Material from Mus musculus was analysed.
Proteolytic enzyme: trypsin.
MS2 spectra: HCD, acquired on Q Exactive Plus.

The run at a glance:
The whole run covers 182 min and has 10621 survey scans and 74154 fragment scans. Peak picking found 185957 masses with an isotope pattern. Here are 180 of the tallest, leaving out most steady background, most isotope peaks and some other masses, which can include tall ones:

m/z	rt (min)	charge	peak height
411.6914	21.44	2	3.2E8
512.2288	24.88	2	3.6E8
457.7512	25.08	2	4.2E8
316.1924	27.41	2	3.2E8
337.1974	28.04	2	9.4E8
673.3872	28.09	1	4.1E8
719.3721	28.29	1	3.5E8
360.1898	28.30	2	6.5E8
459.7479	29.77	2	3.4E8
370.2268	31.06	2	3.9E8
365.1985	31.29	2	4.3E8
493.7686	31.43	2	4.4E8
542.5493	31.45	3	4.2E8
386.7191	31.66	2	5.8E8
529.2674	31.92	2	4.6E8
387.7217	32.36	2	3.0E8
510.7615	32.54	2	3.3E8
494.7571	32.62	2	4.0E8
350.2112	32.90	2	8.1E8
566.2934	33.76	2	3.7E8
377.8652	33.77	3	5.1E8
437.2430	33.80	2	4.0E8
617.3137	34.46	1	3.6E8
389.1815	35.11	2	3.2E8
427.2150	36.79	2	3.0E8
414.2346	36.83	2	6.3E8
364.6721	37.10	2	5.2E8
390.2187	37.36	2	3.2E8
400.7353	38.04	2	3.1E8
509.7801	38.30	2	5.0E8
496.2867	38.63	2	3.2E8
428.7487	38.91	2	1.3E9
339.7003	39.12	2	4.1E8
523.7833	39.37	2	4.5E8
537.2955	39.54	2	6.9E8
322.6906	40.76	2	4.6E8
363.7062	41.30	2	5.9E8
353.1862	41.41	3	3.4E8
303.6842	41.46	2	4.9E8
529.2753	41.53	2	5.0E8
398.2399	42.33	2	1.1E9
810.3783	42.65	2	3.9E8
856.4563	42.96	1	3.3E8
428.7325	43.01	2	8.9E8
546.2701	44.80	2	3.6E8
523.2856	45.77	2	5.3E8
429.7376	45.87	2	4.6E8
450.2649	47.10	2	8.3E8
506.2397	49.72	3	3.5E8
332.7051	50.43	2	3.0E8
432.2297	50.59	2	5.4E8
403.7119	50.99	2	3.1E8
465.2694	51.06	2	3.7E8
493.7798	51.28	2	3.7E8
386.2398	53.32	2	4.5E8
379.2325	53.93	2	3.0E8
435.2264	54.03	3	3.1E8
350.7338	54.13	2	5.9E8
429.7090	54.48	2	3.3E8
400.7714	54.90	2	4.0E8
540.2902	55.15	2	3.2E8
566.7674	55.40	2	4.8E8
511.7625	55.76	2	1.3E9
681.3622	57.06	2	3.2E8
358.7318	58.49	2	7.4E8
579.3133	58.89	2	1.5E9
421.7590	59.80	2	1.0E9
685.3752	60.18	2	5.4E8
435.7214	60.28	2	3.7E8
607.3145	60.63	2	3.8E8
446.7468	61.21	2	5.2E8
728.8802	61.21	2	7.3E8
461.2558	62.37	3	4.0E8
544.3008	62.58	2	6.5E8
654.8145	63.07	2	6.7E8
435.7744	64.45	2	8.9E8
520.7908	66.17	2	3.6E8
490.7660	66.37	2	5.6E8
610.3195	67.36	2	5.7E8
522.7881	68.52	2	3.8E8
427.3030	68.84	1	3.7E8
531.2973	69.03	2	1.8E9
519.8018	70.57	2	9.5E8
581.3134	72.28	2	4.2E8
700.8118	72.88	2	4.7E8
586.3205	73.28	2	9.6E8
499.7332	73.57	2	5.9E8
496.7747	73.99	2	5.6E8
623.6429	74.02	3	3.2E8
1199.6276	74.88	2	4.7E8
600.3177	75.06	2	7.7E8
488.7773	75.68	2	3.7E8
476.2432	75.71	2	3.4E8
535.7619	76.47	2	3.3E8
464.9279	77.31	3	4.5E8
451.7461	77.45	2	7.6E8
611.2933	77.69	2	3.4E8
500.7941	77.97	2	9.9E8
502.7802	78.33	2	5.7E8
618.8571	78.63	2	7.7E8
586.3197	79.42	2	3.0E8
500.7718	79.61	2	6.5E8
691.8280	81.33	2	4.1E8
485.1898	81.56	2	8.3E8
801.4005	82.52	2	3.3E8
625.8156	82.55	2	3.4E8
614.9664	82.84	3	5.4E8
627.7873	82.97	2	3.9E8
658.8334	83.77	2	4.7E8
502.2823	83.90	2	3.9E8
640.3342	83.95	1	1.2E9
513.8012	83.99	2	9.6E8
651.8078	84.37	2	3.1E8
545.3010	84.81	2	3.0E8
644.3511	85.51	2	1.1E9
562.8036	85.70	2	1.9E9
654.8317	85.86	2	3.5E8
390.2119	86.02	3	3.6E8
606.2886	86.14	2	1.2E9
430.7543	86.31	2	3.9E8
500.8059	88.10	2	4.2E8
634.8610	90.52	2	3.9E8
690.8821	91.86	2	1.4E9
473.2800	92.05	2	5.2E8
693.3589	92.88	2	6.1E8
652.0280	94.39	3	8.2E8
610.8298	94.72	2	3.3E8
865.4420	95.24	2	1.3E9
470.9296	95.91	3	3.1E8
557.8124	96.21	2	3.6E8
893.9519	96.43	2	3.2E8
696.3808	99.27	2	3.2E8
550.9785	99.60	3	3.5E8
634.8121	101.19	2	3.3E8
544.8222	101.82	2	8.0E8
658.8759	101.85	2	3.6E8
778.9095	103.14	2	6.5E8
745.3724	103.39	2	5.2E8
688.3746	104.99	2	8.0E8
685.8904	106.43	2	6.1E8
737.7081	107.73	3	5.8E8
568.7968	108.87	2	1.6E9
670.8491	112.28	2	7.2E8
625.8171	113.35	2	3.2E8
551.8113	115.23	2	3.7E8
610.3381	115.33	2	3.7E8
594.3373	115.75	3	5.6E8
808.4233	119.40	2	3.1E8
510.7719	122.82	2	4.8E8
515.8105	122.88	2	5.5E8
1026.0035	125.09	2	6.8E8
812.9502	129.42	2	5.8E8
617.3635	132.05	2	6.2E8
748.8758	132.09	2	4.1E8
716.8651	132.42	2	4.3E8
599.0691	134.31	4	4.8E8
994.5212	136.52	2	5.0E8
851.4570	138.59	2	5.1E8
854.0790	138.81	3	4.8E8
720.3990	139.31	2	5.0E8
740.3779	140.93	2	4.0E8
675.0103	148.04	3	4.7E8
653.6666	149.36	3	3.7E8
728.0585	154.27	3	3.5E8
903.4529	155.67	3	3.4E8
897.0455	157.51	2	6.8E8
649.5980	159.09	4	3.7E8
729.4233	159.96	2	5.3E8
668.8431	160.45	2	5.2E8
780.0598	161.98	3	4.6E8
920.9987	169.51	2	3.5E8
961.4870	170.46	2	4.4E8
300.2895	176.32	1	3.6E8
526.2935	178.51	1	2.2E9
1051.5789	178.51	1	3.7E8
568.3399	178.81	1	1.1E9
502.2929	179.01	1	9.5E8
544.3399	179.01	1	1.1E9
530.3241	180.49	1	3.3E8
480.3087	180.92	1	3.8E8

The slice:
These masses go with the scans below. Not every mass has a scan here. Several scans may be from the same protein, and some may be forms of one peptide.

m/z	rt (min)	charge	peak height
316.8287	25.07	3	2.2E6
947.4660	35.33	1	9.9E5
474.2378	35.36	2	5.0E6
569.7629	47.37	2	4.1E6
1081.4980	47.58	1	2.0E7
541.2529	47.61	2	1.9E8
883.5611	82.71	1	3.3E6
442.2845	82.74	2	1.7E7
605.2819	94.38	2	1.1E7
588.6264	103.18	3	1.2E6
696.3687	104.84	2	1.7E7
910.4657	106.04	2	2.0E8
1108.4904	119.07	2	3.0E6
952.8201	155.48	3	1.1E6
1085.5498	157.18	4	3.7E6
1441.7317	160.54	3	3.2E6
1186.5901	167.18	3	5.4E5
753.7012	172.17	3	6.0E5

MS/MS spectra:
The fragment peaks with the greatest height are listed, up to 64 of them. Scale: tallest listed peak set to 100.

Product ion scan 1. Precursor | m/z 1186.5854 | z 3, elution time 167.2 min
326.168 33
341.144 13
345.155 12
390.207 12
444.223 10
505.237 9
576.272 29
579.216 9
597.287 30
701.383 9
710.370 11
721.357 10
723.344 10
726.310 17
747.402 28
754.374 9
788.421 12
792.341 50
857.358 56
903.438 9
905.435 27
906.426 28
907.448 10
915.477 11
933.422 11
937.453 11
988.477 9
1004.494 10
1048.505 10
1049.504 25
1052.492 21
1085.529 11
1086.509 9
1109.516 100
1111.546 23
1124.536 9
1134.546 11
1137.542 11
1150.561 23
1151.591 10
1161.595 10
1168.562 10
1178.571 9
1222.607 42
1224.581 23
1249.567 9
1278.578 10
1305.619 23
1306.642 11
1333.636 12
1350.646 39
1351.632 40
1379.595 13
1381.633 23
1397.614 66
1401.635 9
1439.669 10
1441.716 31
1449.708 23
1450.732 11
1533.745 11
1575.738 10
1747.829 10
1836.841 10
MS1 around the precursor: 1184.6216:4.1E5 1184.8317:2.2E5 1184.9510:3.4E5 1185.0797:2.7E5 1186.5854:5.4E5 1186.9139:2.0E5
Best hit: HLSC[Carbamidomethyl]DLMPNESIPDLAAELVQLGFISEADQSR as its M+2 isotope 85%
Source protein: Nuclear receptor-binding protein (Nrbp1, Q99J45)
Interpreted peaks: {"326.168": "internal IPD", "341.144": "internal PNE", "390.207": "y3", "505.237": "y4", "576.272": "y5", "597.287": "internal PDLAAE", "726.310": "b6", "792.341": "y7", "857.358": "b7", "905.435": "y8", "1052.492": "y9", "1109.516": "y10", "1222.607": "y11", "1333.636": "y12-NH3", "1350.646": "y12", "1379.595": "b12-H2O", "1397.614": "b12", "1449.708": "y13"}

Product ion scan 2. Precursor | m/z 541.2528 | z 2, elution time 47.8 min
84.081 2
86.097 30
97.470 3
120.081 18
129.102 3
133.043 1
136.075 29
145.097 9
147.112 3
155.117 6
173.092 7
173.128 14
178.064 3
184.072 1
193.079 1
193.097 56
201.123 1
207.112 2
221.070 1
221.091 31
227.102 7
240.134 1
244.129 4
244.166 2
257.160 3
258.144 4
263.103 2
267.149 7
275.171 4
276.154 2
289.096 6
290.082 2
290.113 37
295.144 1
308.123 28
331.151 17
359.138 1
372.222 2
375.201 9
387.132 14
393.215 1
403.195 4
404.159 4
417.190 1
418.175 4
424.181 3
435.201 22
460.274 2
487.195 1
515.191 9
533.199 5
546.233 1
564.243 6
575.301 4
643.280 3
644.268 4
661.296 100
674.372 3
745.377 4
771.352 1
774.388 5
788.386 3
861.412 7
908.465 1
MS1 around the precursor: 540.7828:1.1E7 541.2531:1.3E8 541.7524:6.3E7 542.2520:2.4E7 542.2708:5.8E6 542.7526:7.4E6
Best hit: GYSIPEC[Carbamidomethyl]QK 99%
Source protein: Citrate synthase, mitochondrial (Cs, Q9CZU6)
Interpreted peaks: {"84.081": "immonium K-NH3", "86.097": "immonium L/I", "129.102": "y1-H2O", "133.043": "immonium C(cam)", "136.075": "immonium Y", "147.112": "y1", "173.128": "internal SI-CO", "193.097": "a2", "201.123": "internal SI", "221.091": "b2", "227.102": "internal PE", "257.160": "y2-H2O", "258.144": "y2-NH3", "275.171": "y2", "289.096": "internal C[Carbamidomethyl]Q", "290.082": "internal EC[Carbamidomethyl]", "290.113": "b3-H2O", "308.123": "b3", "331.151": "y5^2", "387.132": "internal PEC[Carbamidomethyl]", "403.195": "b4-H2O", "417.190": "y3-H2O", "418.175": "y3-NH3", "435.201": "y3", "515.191": "internal PEC[Carbamidomethyl]Q", "546.233": "y4-H2O", "564.243": "y4", "643.280": "y5-H2O", "644.268": "y5-NH3", "661.296": "y5", "861.412": "y7"}

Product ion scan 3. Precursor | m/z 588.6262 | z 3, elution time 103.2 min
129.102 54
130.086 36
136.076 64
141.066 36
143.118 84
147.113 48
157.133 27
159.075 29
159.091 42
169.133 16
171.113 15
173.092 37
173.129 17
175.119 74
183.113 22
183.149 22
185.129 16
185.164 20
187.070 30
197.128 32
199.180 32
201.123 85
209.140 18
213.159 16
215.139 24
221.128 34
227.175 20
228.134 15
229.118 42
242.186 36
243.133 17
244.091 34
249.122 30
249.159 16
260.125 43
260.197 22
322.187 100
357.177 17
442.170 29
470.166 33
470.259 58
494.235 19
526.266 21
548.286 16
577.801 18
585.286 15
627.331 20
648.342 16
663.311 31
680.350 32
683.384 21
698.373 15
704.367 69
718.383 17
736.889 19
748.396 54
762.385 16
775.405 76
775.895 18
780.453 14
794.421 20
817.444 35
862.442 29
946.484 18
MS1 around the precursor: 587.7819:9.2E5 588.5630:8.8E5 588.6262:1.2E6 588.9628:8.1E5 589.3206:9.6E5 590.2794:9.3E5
Best hit: [Carbamidomethyl]-ADLTAEMISAPLGDFR 65%
Source protein: Cdc42 effector protein 4 (Cdc42ep4, Q9JM96), if the peptide is right
Interpreted peaks: {"175.119": "y1", "244.091": "b2", "322.187": "y2", "357.177": "b3", "494.235": "y4", "704.367": "y6", "775.405": "y7", "862.442": "y8"}

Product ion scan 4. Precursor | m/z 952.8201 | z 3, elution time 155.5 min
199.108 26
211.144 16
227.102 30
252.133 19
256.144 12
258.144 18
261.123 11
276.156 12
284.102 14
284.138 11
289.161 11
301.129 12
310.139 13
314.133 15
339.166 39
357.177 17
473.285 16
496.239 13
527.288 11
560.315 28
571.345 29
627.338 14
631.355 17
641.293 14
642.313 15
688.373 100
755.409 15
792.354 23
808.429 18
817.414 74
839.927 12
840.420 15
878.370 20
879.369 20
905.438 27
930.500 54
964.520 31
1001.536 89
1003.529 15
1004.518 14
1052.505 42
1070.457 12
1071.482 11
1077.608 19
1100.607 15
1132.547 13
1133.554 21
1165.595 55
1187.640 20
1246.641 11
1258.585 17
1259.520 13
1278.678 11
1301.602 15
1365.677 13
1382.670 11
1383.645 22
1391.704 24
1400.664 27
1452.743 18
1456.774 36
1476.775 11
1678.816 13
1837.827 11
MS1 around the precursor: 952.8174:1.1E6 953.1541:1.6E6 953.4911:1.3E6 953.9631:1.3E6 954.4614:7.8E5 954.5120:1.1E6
Best hit: LDLWNLNSDTEVPTASVAIEGASALNR 99%
Source protein: Cytoplasmic dynein 1 intermediate chain 1 (Dync1i1, O88485)
Interpreted peaks: {"258.144": "internal ASV", "289.161": "y2", "357.177": "internal PTAS", "473.285": "y4", "560.315": "y5", "631.355": "y6", "688.373": "y7", "755.409": "b6", "817.414": "y8", "930.500": "y9", "1001.536": "y10", "1100.607": "y11", "1187.640": "y12", "1301.602": "b11", "1382.670": "b12-H2O", "1383.645": "b12-NH3", "1400.664": "b12", "1456.774": "y15"}

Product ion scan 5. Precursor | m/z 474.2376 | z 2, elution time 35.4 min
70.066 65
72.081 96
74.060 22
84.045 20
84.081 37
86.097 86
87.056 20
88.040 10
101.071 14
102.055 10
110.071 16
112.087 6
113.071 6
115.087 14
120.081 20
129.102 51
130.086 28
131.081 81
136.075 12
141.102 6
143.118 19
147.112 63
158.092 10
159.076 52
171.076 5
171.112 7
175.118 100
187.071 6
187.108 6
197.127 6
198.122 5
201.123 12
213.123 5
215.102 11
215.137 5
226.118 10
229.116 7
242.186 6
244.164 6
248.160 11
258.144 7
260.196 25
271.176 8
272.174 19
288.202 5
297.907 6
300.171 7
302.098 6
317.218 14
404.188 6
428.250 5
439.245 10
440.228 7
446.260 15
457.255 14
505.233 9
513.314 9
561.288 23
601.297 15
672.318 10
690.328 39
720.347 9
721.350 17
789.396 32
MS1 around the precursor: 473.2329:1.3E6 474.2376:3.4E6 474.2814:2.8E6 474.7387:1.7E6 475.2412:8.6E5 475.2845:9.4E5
Best hit: SAVEDEGLK 99%
Source protein: Heat shock 70 kDa protein 1A (Hspa1a, Q61696) (or a close relative)
Interpreted peaks: {"72.081": "immonium V", "84.045": "immonium E-H2O", "84.081": "immonium K-NH3", "86.097": "immonium L/I", "88.040": "immonium D", "102.055": "immonium E", "129.102": "y1-H2O", "130.086": "y1-NH3", "131.081": "a2", "143.118": "internal AV-CO", "147.112": "y1", "159.076": "b2", "171.112": "internal AV", "187.071": "internal EG", "201.123": "internal VE-CO", "229.116": "internal VE", "242.186": "y2-H2O", "258.144": "b3", "260.196": "y2", "302.098": "internal DEG", "317.218": "y3", "428.250": "y4-H2O", "446.260": "y4", "561.288": "y5", "672.318": "y6-H2O", "690.328": "y6", "789.396": "y7"}

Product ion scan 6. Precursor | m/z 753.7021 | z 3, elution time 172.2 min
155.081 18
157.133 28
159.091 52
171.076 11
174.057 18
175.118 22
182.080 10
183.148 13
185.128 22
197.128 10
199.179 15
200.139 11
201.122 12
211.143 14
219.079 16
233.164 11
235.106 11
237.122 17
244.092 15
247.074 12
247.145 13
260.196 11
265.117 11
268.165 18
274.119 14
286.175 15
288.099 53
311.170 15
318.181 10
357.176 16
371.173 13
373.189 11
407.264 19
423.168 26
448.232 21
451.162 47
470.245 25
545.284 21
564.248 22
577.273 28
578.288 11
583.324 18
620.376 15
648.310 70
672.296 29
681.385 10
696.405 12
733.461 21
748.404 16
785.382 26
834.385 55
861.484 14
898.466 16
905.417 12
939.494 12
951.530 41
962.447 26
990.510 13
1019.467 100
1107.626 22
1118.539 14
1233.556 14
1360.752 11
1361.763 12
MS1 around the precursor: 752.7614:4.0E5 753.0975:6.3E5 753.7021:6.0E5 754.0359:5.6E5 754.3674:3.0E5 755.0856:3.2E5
Best hit: SDPLC[Carbamidomethyl]VLLQDVGGAWAELC[Carbamidomethyl]R 99%
Source protein: Copine-1 (Cpne1, Q8C166)
Interpreted peaks: {"159.091": "immonium W", "175.118": "y1", "357.176": "internal LQD", "371.173": "internal PLC[Carbamidomethyl]", "373.189": "internal LC[Carbamidomethyl]V", "448.232": "y3", "577.273": "y4", "583.324": "internal PLC[Carbamidomethyl]VL", "648.310": "y5", "672.296": "b6", "696.405": "internal PLC[Carbamidomethyl]VLL", "785.382": "b7", "834.385": "y6", "898.466": "b8", "905.417": "y7", "962.447": "y8", "1019.467": "y9", "1118.539": "y10", "1233.556": "y11"}

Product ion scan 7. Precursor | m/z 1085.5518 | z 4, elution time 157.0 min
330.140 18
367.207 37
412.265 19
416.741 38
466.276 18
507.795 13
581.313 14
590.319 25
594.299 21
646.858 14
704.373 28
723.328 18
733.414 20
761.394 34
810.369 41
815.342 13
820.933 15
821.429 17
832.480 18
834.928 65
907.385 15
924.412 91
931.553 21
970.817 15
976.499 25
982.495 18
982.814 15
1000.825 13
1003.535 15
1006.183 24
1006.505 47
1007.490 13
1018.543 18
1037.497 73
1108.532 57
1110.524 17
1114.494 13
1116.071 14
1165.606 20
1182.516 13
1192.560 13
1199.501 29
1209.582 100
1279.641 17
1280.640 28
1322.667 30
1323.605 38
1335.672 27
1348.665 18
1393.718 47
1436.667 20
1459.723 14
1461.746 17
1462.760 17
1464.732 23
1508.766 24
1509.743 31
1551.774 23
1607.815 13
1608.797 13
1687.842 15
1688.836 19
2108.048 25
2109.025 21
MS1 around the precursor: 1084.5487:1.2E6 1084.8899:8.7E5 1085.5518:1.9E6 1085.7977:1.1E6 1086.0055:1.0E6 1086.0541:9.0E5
Best hit: RAALPSHVVTM[Oxidation]LDNFPTNLHPMSQLSAAITALNSESNFAR as its M+1 isotope 90%
Source protein: Citrate synthase, mitochondrial (Cs, Q9CZU6)
Interpreted peaks: {"367.207": "b7^2", "412.265": "b4", "416.741": "b8^2", "466.276": "b9^2", "507.795": "b10-H2O^2", "581.313": "b11-H2O^2", "590.319": "b11^2", "594.299": "y5", "646.858": "b12^2", "704.373": "b13^2", "723.328": "y6", "733.414": "b7", "761.394": "b14^2", "810.369": "y7", "832.480": "b8", "834.928": "b15^2", "907.385": "y8-NH3", "924.412": "y8", "931.553": "b9", "982.495": "b27^3", "1006.183": "b28^3", "1037.497": "y9", "1108.532": "y10", "1116.071": "b20^2", "1192.560": "y11-NH3", "1209.582": "y11", "1322.667": "y12", "1335.672": "y25^2", "1393.718": "y13", "1464.732": "y14", "1508.766": "b28^2", "1551.774": "y15", "2108.048": "y20"}

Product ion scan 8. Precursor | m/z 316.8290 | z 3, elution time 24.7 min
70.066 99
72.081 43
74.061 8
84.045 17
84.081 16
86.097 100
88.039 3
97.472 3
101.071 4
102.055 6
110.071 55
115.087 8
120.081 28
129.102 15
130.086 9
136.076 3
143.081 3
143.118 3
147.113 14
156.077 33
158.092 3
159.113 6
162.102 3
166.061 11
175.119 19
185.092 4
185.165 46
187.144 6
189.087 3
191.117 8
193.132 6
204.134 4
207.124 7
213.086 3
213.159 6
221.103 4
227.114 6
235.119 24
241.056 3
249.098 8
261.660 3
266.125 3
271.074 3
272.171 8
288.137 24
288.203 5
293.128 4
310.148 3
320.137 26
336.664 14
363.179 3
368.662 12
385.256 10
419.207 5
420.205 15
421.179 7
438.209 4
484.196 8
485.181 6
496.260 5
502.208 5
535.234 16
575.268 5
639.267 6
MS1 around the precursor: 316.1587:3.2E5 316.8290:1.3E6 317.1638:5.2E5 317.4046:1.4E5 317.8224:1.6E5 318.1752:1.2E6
Best hit: LVPHQM[Oxidation]AH 55%
Source protein: Cytochrome c oxidase subunit 5B, mitochondrial (Cox5b, P19536), if the peptide is right
Interpreted peaks: {"70.066": "immonium P", "72.081": "immonium V", "84.045": "immonium Q-NH3", "86.097": "immonium L/I", "101.071": "immonium Q", "110.071": "immonium H", "156.077": "y1", "185.165": "a2", "207.124": "internal PH-CO", "213.159": "b2", "227.114": "y2", "235.119": "internal PH", "266.125": "internal HQ", "288.137": "y5-CH4SO^2", "320.137": "y5^2", "336.664": "y6-CH4SO^2", "363.179": "internal PHQ", "368.662": "y6^2", "438.209": "y4-CH4SO", "484.196": "y4-H2O", "485.181": "y4-NH3", "502.208": "y4", "575.268": "y5-CH4SO", "639.267": "y5"}

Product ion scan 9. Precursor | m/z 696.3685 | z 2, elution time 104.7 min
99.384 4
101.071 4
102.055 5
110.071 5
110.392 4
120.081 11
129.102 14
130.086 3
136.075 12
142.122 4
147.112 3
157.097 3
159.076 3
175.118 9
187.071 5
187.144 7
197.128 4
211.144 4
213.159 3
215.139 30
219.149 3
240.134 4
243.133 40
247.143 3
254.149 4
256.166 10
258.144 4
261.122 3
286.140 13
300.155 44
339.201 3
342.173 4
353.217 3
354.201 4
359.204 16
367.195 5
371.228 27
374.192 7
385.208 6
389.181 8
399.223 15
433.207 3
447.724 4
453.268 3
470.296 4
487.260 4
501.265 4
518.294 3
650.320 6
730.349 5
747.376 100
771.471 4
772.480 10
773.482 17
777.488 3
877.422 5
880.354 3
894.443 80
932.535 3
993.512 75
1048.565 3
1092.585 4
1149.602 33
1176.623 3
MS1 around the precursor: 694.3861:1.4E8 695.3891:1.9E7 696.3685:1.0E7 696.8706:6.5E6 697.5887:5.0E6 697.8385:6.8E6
Best hit: LEGVVFPYQPSR 99%
Source protein: Hyaluronan and proteoglycan link protein 2 (Hapln2, Q9ESM3)
Interpreted peaks: {"101.071": "immonium Q", "102.055": "immonium E", "120.081": "immonium F", "129.102": "internal GV-CO", "136.075": "immonium Y", "157.097": "internal GV", "159.076": "internal EG-CO", "175.118": "y1", "187.071": "internal EG", "215.139": "a2", "219.149": "internal VF-CO", "243.133": "b2", "247.143": "internal VF", "256.166": "internal GVV", "261.122": "internal PY", "286.140": "internal EGV", "300.155": "b3", "342.173": "y3-NH3", "359.204": "y3", "371.228": "a4", "374.192": "y6^2", "385.208": "internal EGVV", "389.181": "internal PYQ", "399.223": "b4", "447.724": "y7^2", "487.260": "y4", "650.320": "y5", "730.349": "y6-NH3", "747.376": "y6", "877.422": "y7-NH3", "894.443": "y7", "993.512": "y8", "1092.585": "y9", "1149.602": "y10"}

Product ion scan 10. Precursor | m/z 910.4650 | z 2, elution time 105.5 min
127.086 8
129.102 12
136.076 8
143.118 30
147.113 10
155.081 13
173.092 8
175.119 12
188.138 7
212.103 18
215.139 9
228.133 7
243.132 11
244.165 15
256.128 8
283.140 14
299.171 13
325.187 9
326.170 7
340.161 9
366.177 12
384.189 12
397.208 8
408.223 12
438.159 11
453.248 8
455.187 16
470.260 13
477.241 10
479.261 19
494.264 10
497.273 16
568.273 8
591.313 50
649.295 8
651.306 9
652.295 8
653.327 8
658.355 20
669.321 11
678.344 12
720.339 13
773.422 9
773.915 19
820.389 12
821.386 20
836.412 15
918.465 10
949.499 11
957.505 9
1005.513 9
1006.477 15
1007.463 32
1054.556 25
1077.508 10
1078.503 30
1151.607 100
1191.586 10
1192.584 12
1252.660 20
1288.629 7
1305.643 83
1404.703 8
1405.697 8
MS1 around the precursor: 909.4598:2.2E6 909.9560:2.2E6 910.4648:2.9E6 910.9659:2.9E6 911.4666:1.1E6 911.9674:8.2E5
Best hit: GATATLPC[Carbamidomethyl]VLGTSPPSYK 90%
Source protein: Hyaluronan and proteoglycan link protein 2 (Hapln2, Q9ESM3)
Interpreted peaks: {"129.102": "y1-H2O", "136.076": "immonium Y", "147.113": "y1", "212.103": "b3-H2O", "283.140": "b4-H2O", "384.189": "b5-H2O", "397.208": "y3", "494.264": "y4", "497.273": "b6-H2O", "591.313": "y5", "653.327": "y12^2", "678.344": "y6", "836.412": "y8", "949.499": "y9", "1288.629": "y12-NH3", "1305.643": "y12"}
Probably mixed in: DGPNALTPPPTTPEWVK (2+), giving b5 455.187, b6 568.273, y5 658.355, b7 669.321, y8 957.505, y9 1054.556, y10 1151.607, y11 1252.660

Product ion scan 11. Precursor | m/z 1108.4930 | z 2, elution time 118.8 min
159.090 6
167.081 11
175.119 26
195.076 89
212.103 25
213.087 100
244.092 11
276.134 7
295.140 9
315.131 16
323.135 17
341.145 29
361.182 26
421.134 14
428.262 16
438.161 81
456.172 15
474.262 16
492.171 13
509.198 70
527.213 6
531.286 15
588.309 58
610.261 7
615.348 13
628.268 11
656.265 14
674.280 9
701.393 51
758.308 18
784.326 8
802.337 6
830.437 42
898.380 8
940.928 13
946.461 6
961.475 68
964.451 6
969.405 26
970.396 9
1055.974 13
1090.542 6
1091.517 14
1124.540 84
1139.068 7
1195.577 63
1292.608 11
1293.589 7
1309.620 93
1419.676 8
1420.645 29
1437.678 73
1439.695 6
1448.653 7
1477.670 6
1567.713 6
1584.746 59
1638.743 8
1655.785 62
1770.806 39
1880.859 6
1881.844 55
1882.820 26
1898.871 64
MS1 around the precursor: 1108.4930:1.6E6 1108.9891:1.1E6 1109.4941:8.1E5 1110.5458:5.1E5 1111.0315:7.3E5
Best hit: no confident match

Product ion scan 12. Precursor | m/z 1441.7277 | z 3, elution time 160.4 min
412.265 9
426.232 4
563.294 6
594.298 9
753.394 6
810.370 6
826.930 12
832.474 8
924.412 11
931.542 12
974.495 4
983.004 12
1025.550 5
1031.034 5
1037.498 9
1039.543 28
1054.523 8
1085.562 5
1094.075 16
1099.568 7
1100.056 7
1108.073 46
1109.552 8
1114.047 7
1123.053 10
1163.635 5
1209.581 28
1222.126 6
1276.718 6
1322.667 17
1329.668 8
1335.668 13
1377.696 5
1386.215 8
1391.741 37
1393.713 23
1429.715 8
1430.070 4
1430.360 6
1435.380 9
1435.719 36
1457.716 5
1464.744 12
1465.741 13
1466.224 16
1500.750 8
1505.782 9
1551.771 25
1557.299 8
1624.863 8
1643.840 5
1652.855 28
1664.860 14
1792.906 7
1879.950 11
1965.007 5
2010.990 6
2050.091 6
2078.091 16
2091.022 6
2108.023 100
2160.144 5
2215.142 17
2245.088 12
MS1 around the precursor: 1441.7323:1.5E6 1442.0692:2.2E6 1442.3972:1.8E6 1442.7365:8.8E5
Best hit: RAALPSHVVTMLDNFPTNLHPMSQLSAAITALNSESNFAR as its M+1 isotope 99%
Source protein: Citrate synthase, mitochondrial (Cs, Q9CZU6)
Interpreted peaks: {"412.265": "b4", "426.232": "internal PTNL", "563.294": "internal PTNLH", "594.298": "y5", "753.394": "b14^2", "810.370": "y7", "826.930": "b15^2", "832.474": "b8", "924.412": "y8", "931.542": "b9", "974.495": "b18-NH3^2", "983.004": "b18^2", "1031.034": "b19-NH3^2", "1037.498": "y9", "1039.543": "b19^2", "1054.523": "y20^2", "1099.568": "b20-NH3^2", "1108.073": "b20^2", "1114.047": "y21-H2O^2", "1123.053": "y21^2", "1163.635": "b11", "1209.581": "y11", "1222.126": "b22^2", "1276.718": "b12", "1322.667": "y12", "1329.668": "b24^2", "1335.668": "y25^2", "1377.696": "b25-NH3^2", "1386.215": "b25^2", "1391.741": "b13", "1393.713": "y13", "1429.715": "b26^2", "1435.380": "precursor-H2O^3", "1435.719": "precursor-NH3^3", "1457.716": "y27-NH3^2", "1464.744": "y14", "1465.741": "y14 M+1", "1466.224": "y27^2", "1500.750": "b28^2", "1505.782": "b14", "1551.771": "y15", "1557.299": "b29^2", "1624.863": "a15", "1652.855": "b15", "1664.860": "y16", "1792.906": "y17", "1879.950": "y18", "1965.007": "b18", "2010.990": "y19", "2050.091": "a19", "2078.091": "b19", "2091.022": "y20-NH3", "2108.023": "y20", "2215.142": "b20", "2245.088": "y21"}

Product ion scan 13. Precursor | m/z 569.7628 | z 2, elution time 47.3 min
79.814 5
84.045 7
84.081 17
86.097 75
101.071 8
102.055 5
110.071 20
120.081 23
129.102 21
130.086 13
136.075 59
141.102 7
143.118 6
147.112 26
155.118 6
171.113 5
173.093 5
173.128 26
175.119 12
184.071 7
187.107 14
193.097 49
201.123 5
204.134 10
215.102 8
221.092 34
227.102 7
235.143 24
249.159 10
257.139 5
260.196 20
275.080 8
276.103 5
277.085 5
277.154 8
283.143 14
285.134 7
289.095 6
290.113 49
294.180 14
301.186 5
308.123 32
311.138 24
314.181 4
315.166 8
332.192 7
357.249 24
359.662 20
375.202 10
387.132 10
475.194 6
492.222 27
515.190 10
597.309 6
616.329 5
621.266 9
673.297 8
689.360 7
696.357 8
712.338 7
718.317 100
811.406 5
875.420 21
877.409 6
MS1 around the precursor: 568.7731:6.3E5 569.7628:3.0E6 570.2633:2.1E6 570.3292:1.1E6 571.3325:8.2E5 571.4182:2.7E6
Best hit: unknown

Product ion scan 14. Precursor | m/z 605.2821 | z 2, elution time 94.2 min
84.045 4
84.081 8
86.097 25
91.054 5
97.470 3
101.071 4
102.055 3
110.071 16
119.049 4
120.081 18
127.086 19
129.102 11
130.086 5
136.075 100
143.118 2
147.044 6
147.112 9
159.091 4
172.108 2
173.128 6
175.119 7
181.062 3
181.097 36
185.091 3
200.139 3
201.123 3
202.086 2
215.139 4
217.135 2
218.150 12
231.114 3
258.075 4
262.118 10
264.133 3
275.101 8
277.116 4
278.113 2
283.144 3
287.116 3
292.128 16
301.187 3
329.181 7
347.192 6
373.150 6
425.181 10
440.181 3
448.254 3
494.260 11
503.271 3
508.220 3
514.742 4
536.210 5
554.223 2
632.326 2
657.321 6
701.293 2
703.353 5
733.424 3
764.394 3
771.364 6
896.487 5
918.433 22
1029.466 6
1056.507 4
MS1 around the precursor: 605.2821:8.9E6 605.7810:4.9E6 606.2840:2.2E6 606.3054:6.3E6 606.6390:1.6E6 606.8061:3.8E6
Best hit: YQFNYFEAK 99%
Source protein: Hyaluronan and proteoglycan link protein 2 (Hapln2, Q9ESM3)
Interpreted peaks: {"84.045": "immonium E-H2O", "84.081": "immonium K-NH3", "101.071": "immonium Q", "102.055": "immonium E", "120.081": "immonium F", "129.102": "y1-H2O", "130.086": "y1-NH3", "136.075": "immonium Y", "147.112": "y1", "200.139": "y2-H2O", "201.123": "y2-NH3", "218.150": "y2", "262.118": "internal FN", "264.133": "a2", "275.101": "b2-NH3", "277.116": "internal FE", "278.113": "internal NY", "292.128": "b2", "329.181": "y3-H2O", "347.192": "y3", "425.181": "internal FNY", "440.181": "internal YFE", "494.260": "y4", "514.742": "y8-H2O^2", "536.210": "b4-NH3", "554.223": "internal NYFE", "657.321": "y5", "771.364": "y6", "918.433": "y7", "1029.466": "y8-NH3"}

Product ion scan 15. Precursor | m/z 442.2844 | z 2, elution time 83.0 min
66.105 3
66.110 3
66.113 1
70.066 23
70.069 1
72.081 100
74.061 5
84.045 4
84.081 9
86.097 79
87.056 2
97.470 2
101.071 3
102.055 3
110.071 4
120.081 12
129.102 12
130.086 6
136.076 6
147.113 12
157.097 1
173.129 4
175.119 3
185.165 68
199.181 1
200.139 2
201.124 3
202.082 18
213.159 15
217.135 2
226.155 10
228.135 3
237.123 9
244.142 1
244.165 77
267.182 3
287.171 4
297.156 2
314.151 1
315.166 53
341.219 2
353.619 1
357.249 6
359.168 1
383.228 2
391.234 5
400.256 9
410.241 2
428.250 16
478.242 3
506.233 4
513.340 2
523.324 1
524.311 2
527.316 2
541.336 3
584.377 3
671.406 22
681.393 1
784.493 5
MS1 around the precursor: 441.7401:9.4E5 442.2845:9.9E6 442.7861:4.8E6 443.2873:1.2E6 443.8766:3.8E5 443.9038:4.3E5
Best hit: VLSNLIPK 99%
Source protein: Citrate synthase, mitochondrial (Cs, Q9CZU6)
Interpreted peaks: {"70.066": "immonium P", "72.081": "immonium V", "84.081": "immonium K-NH3", "86.097": "immonium L/I", "87.056": "immonium N", "129.102": "y1-H2O", "130.086": "y1-NH3", "147.113": "y1", "173.129": "internal LS-CO", "185.165": "a2", "200.139": "internal NL-CO", "201.124": "internal LS", "202.082": "internal SN", "213.159": "b2", "226.155": "y2-H2O", "228.135": "internal NL", "244.165": "y2", "297.156": "internal LSN-H2O", "315.166": "internal LSN", "341.219": "internal NLI", "357.249": "y3", "428.250": "internal LSNL", "527.316": "b5", "584.377": "y5", "671.406": "y6", "784.493": "y7"}

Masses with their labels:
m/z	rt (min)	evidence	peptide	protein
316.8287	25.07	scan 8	LVPHQM[Oxidation]AH (uncertain)	Cox5b, if the peptide is right
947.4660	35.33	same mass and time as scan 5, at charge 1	SAVEDEGLK	Hspa1a (or a close relative)
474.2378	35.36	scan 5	SAVEDEGLK	Hspa1a (or a close relative)
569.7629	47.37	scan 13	unassigned	-
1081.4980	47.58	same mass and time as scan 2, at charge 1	GYSIPEC[Carbamidomethyl]QK	Cs
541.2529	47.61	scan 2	GYSIPEC[Carbamidomethyl]QK	Cs
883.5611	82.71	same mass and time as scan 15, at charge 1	VLSNLIPK	Cs
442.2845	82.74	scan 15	VLSNLIPK	Cs
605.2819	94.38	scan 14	YQFNYFEAK	Hapln2
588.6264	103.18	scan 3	[Carbamidomethyl]-ADLTAEMISAPLGDFR (uncertain)	Cdc42ep4, if the peptide is right
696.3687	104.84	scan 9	LEGVVFPYQPSR	Hapln2
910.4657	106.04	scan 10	GATATLPC[Carbamidomethyl]VLGTSPPSYK	Hapln2
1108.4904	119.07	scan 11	unassigned	-
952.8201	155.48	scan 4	LDLWNLNSDTEVPTASVAIEGASALNR	Dync1i1
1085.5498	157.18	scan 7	RAALPSHVVTM[Oxidation]LDNFPTNLHPMSQLSAAITALNSESNFAR as its M+1 isotope	Cs
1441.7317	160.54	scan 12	RAALPSHVVTMLDNFPTNLHPMSQLSAAITALNSESNFAR as its M+1 isotope	Cs
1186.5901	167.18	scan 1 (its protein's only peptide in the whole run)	HLSC[Carbamidomethyl]DLMPNESIPDLAAELVQLGFISEADQSR as its M+2 isotope	Nrbp1 (rests on one peptide)
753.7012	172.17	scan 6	SDPLC[Carbamidomethyl]VLLQDVGGAWAELC[Carbamidomethyl]R	Cpne1

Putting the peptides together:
- Scans 2, 7, 12 and 15: 3 peptides of Citrate synthase, mitochondrial (Cs, Q9CZU6). These scans cover residues 36-43, 95-103 and 144-183 of its 464 residues.
- Scans 9, 10 and 14: 3 peptides of Hyaluronan and proteoglycan link protein 2 (Hapln2, Q9ESM3). These scans cover residues 51-68, 146-157 and 160-168 of its 341 residues.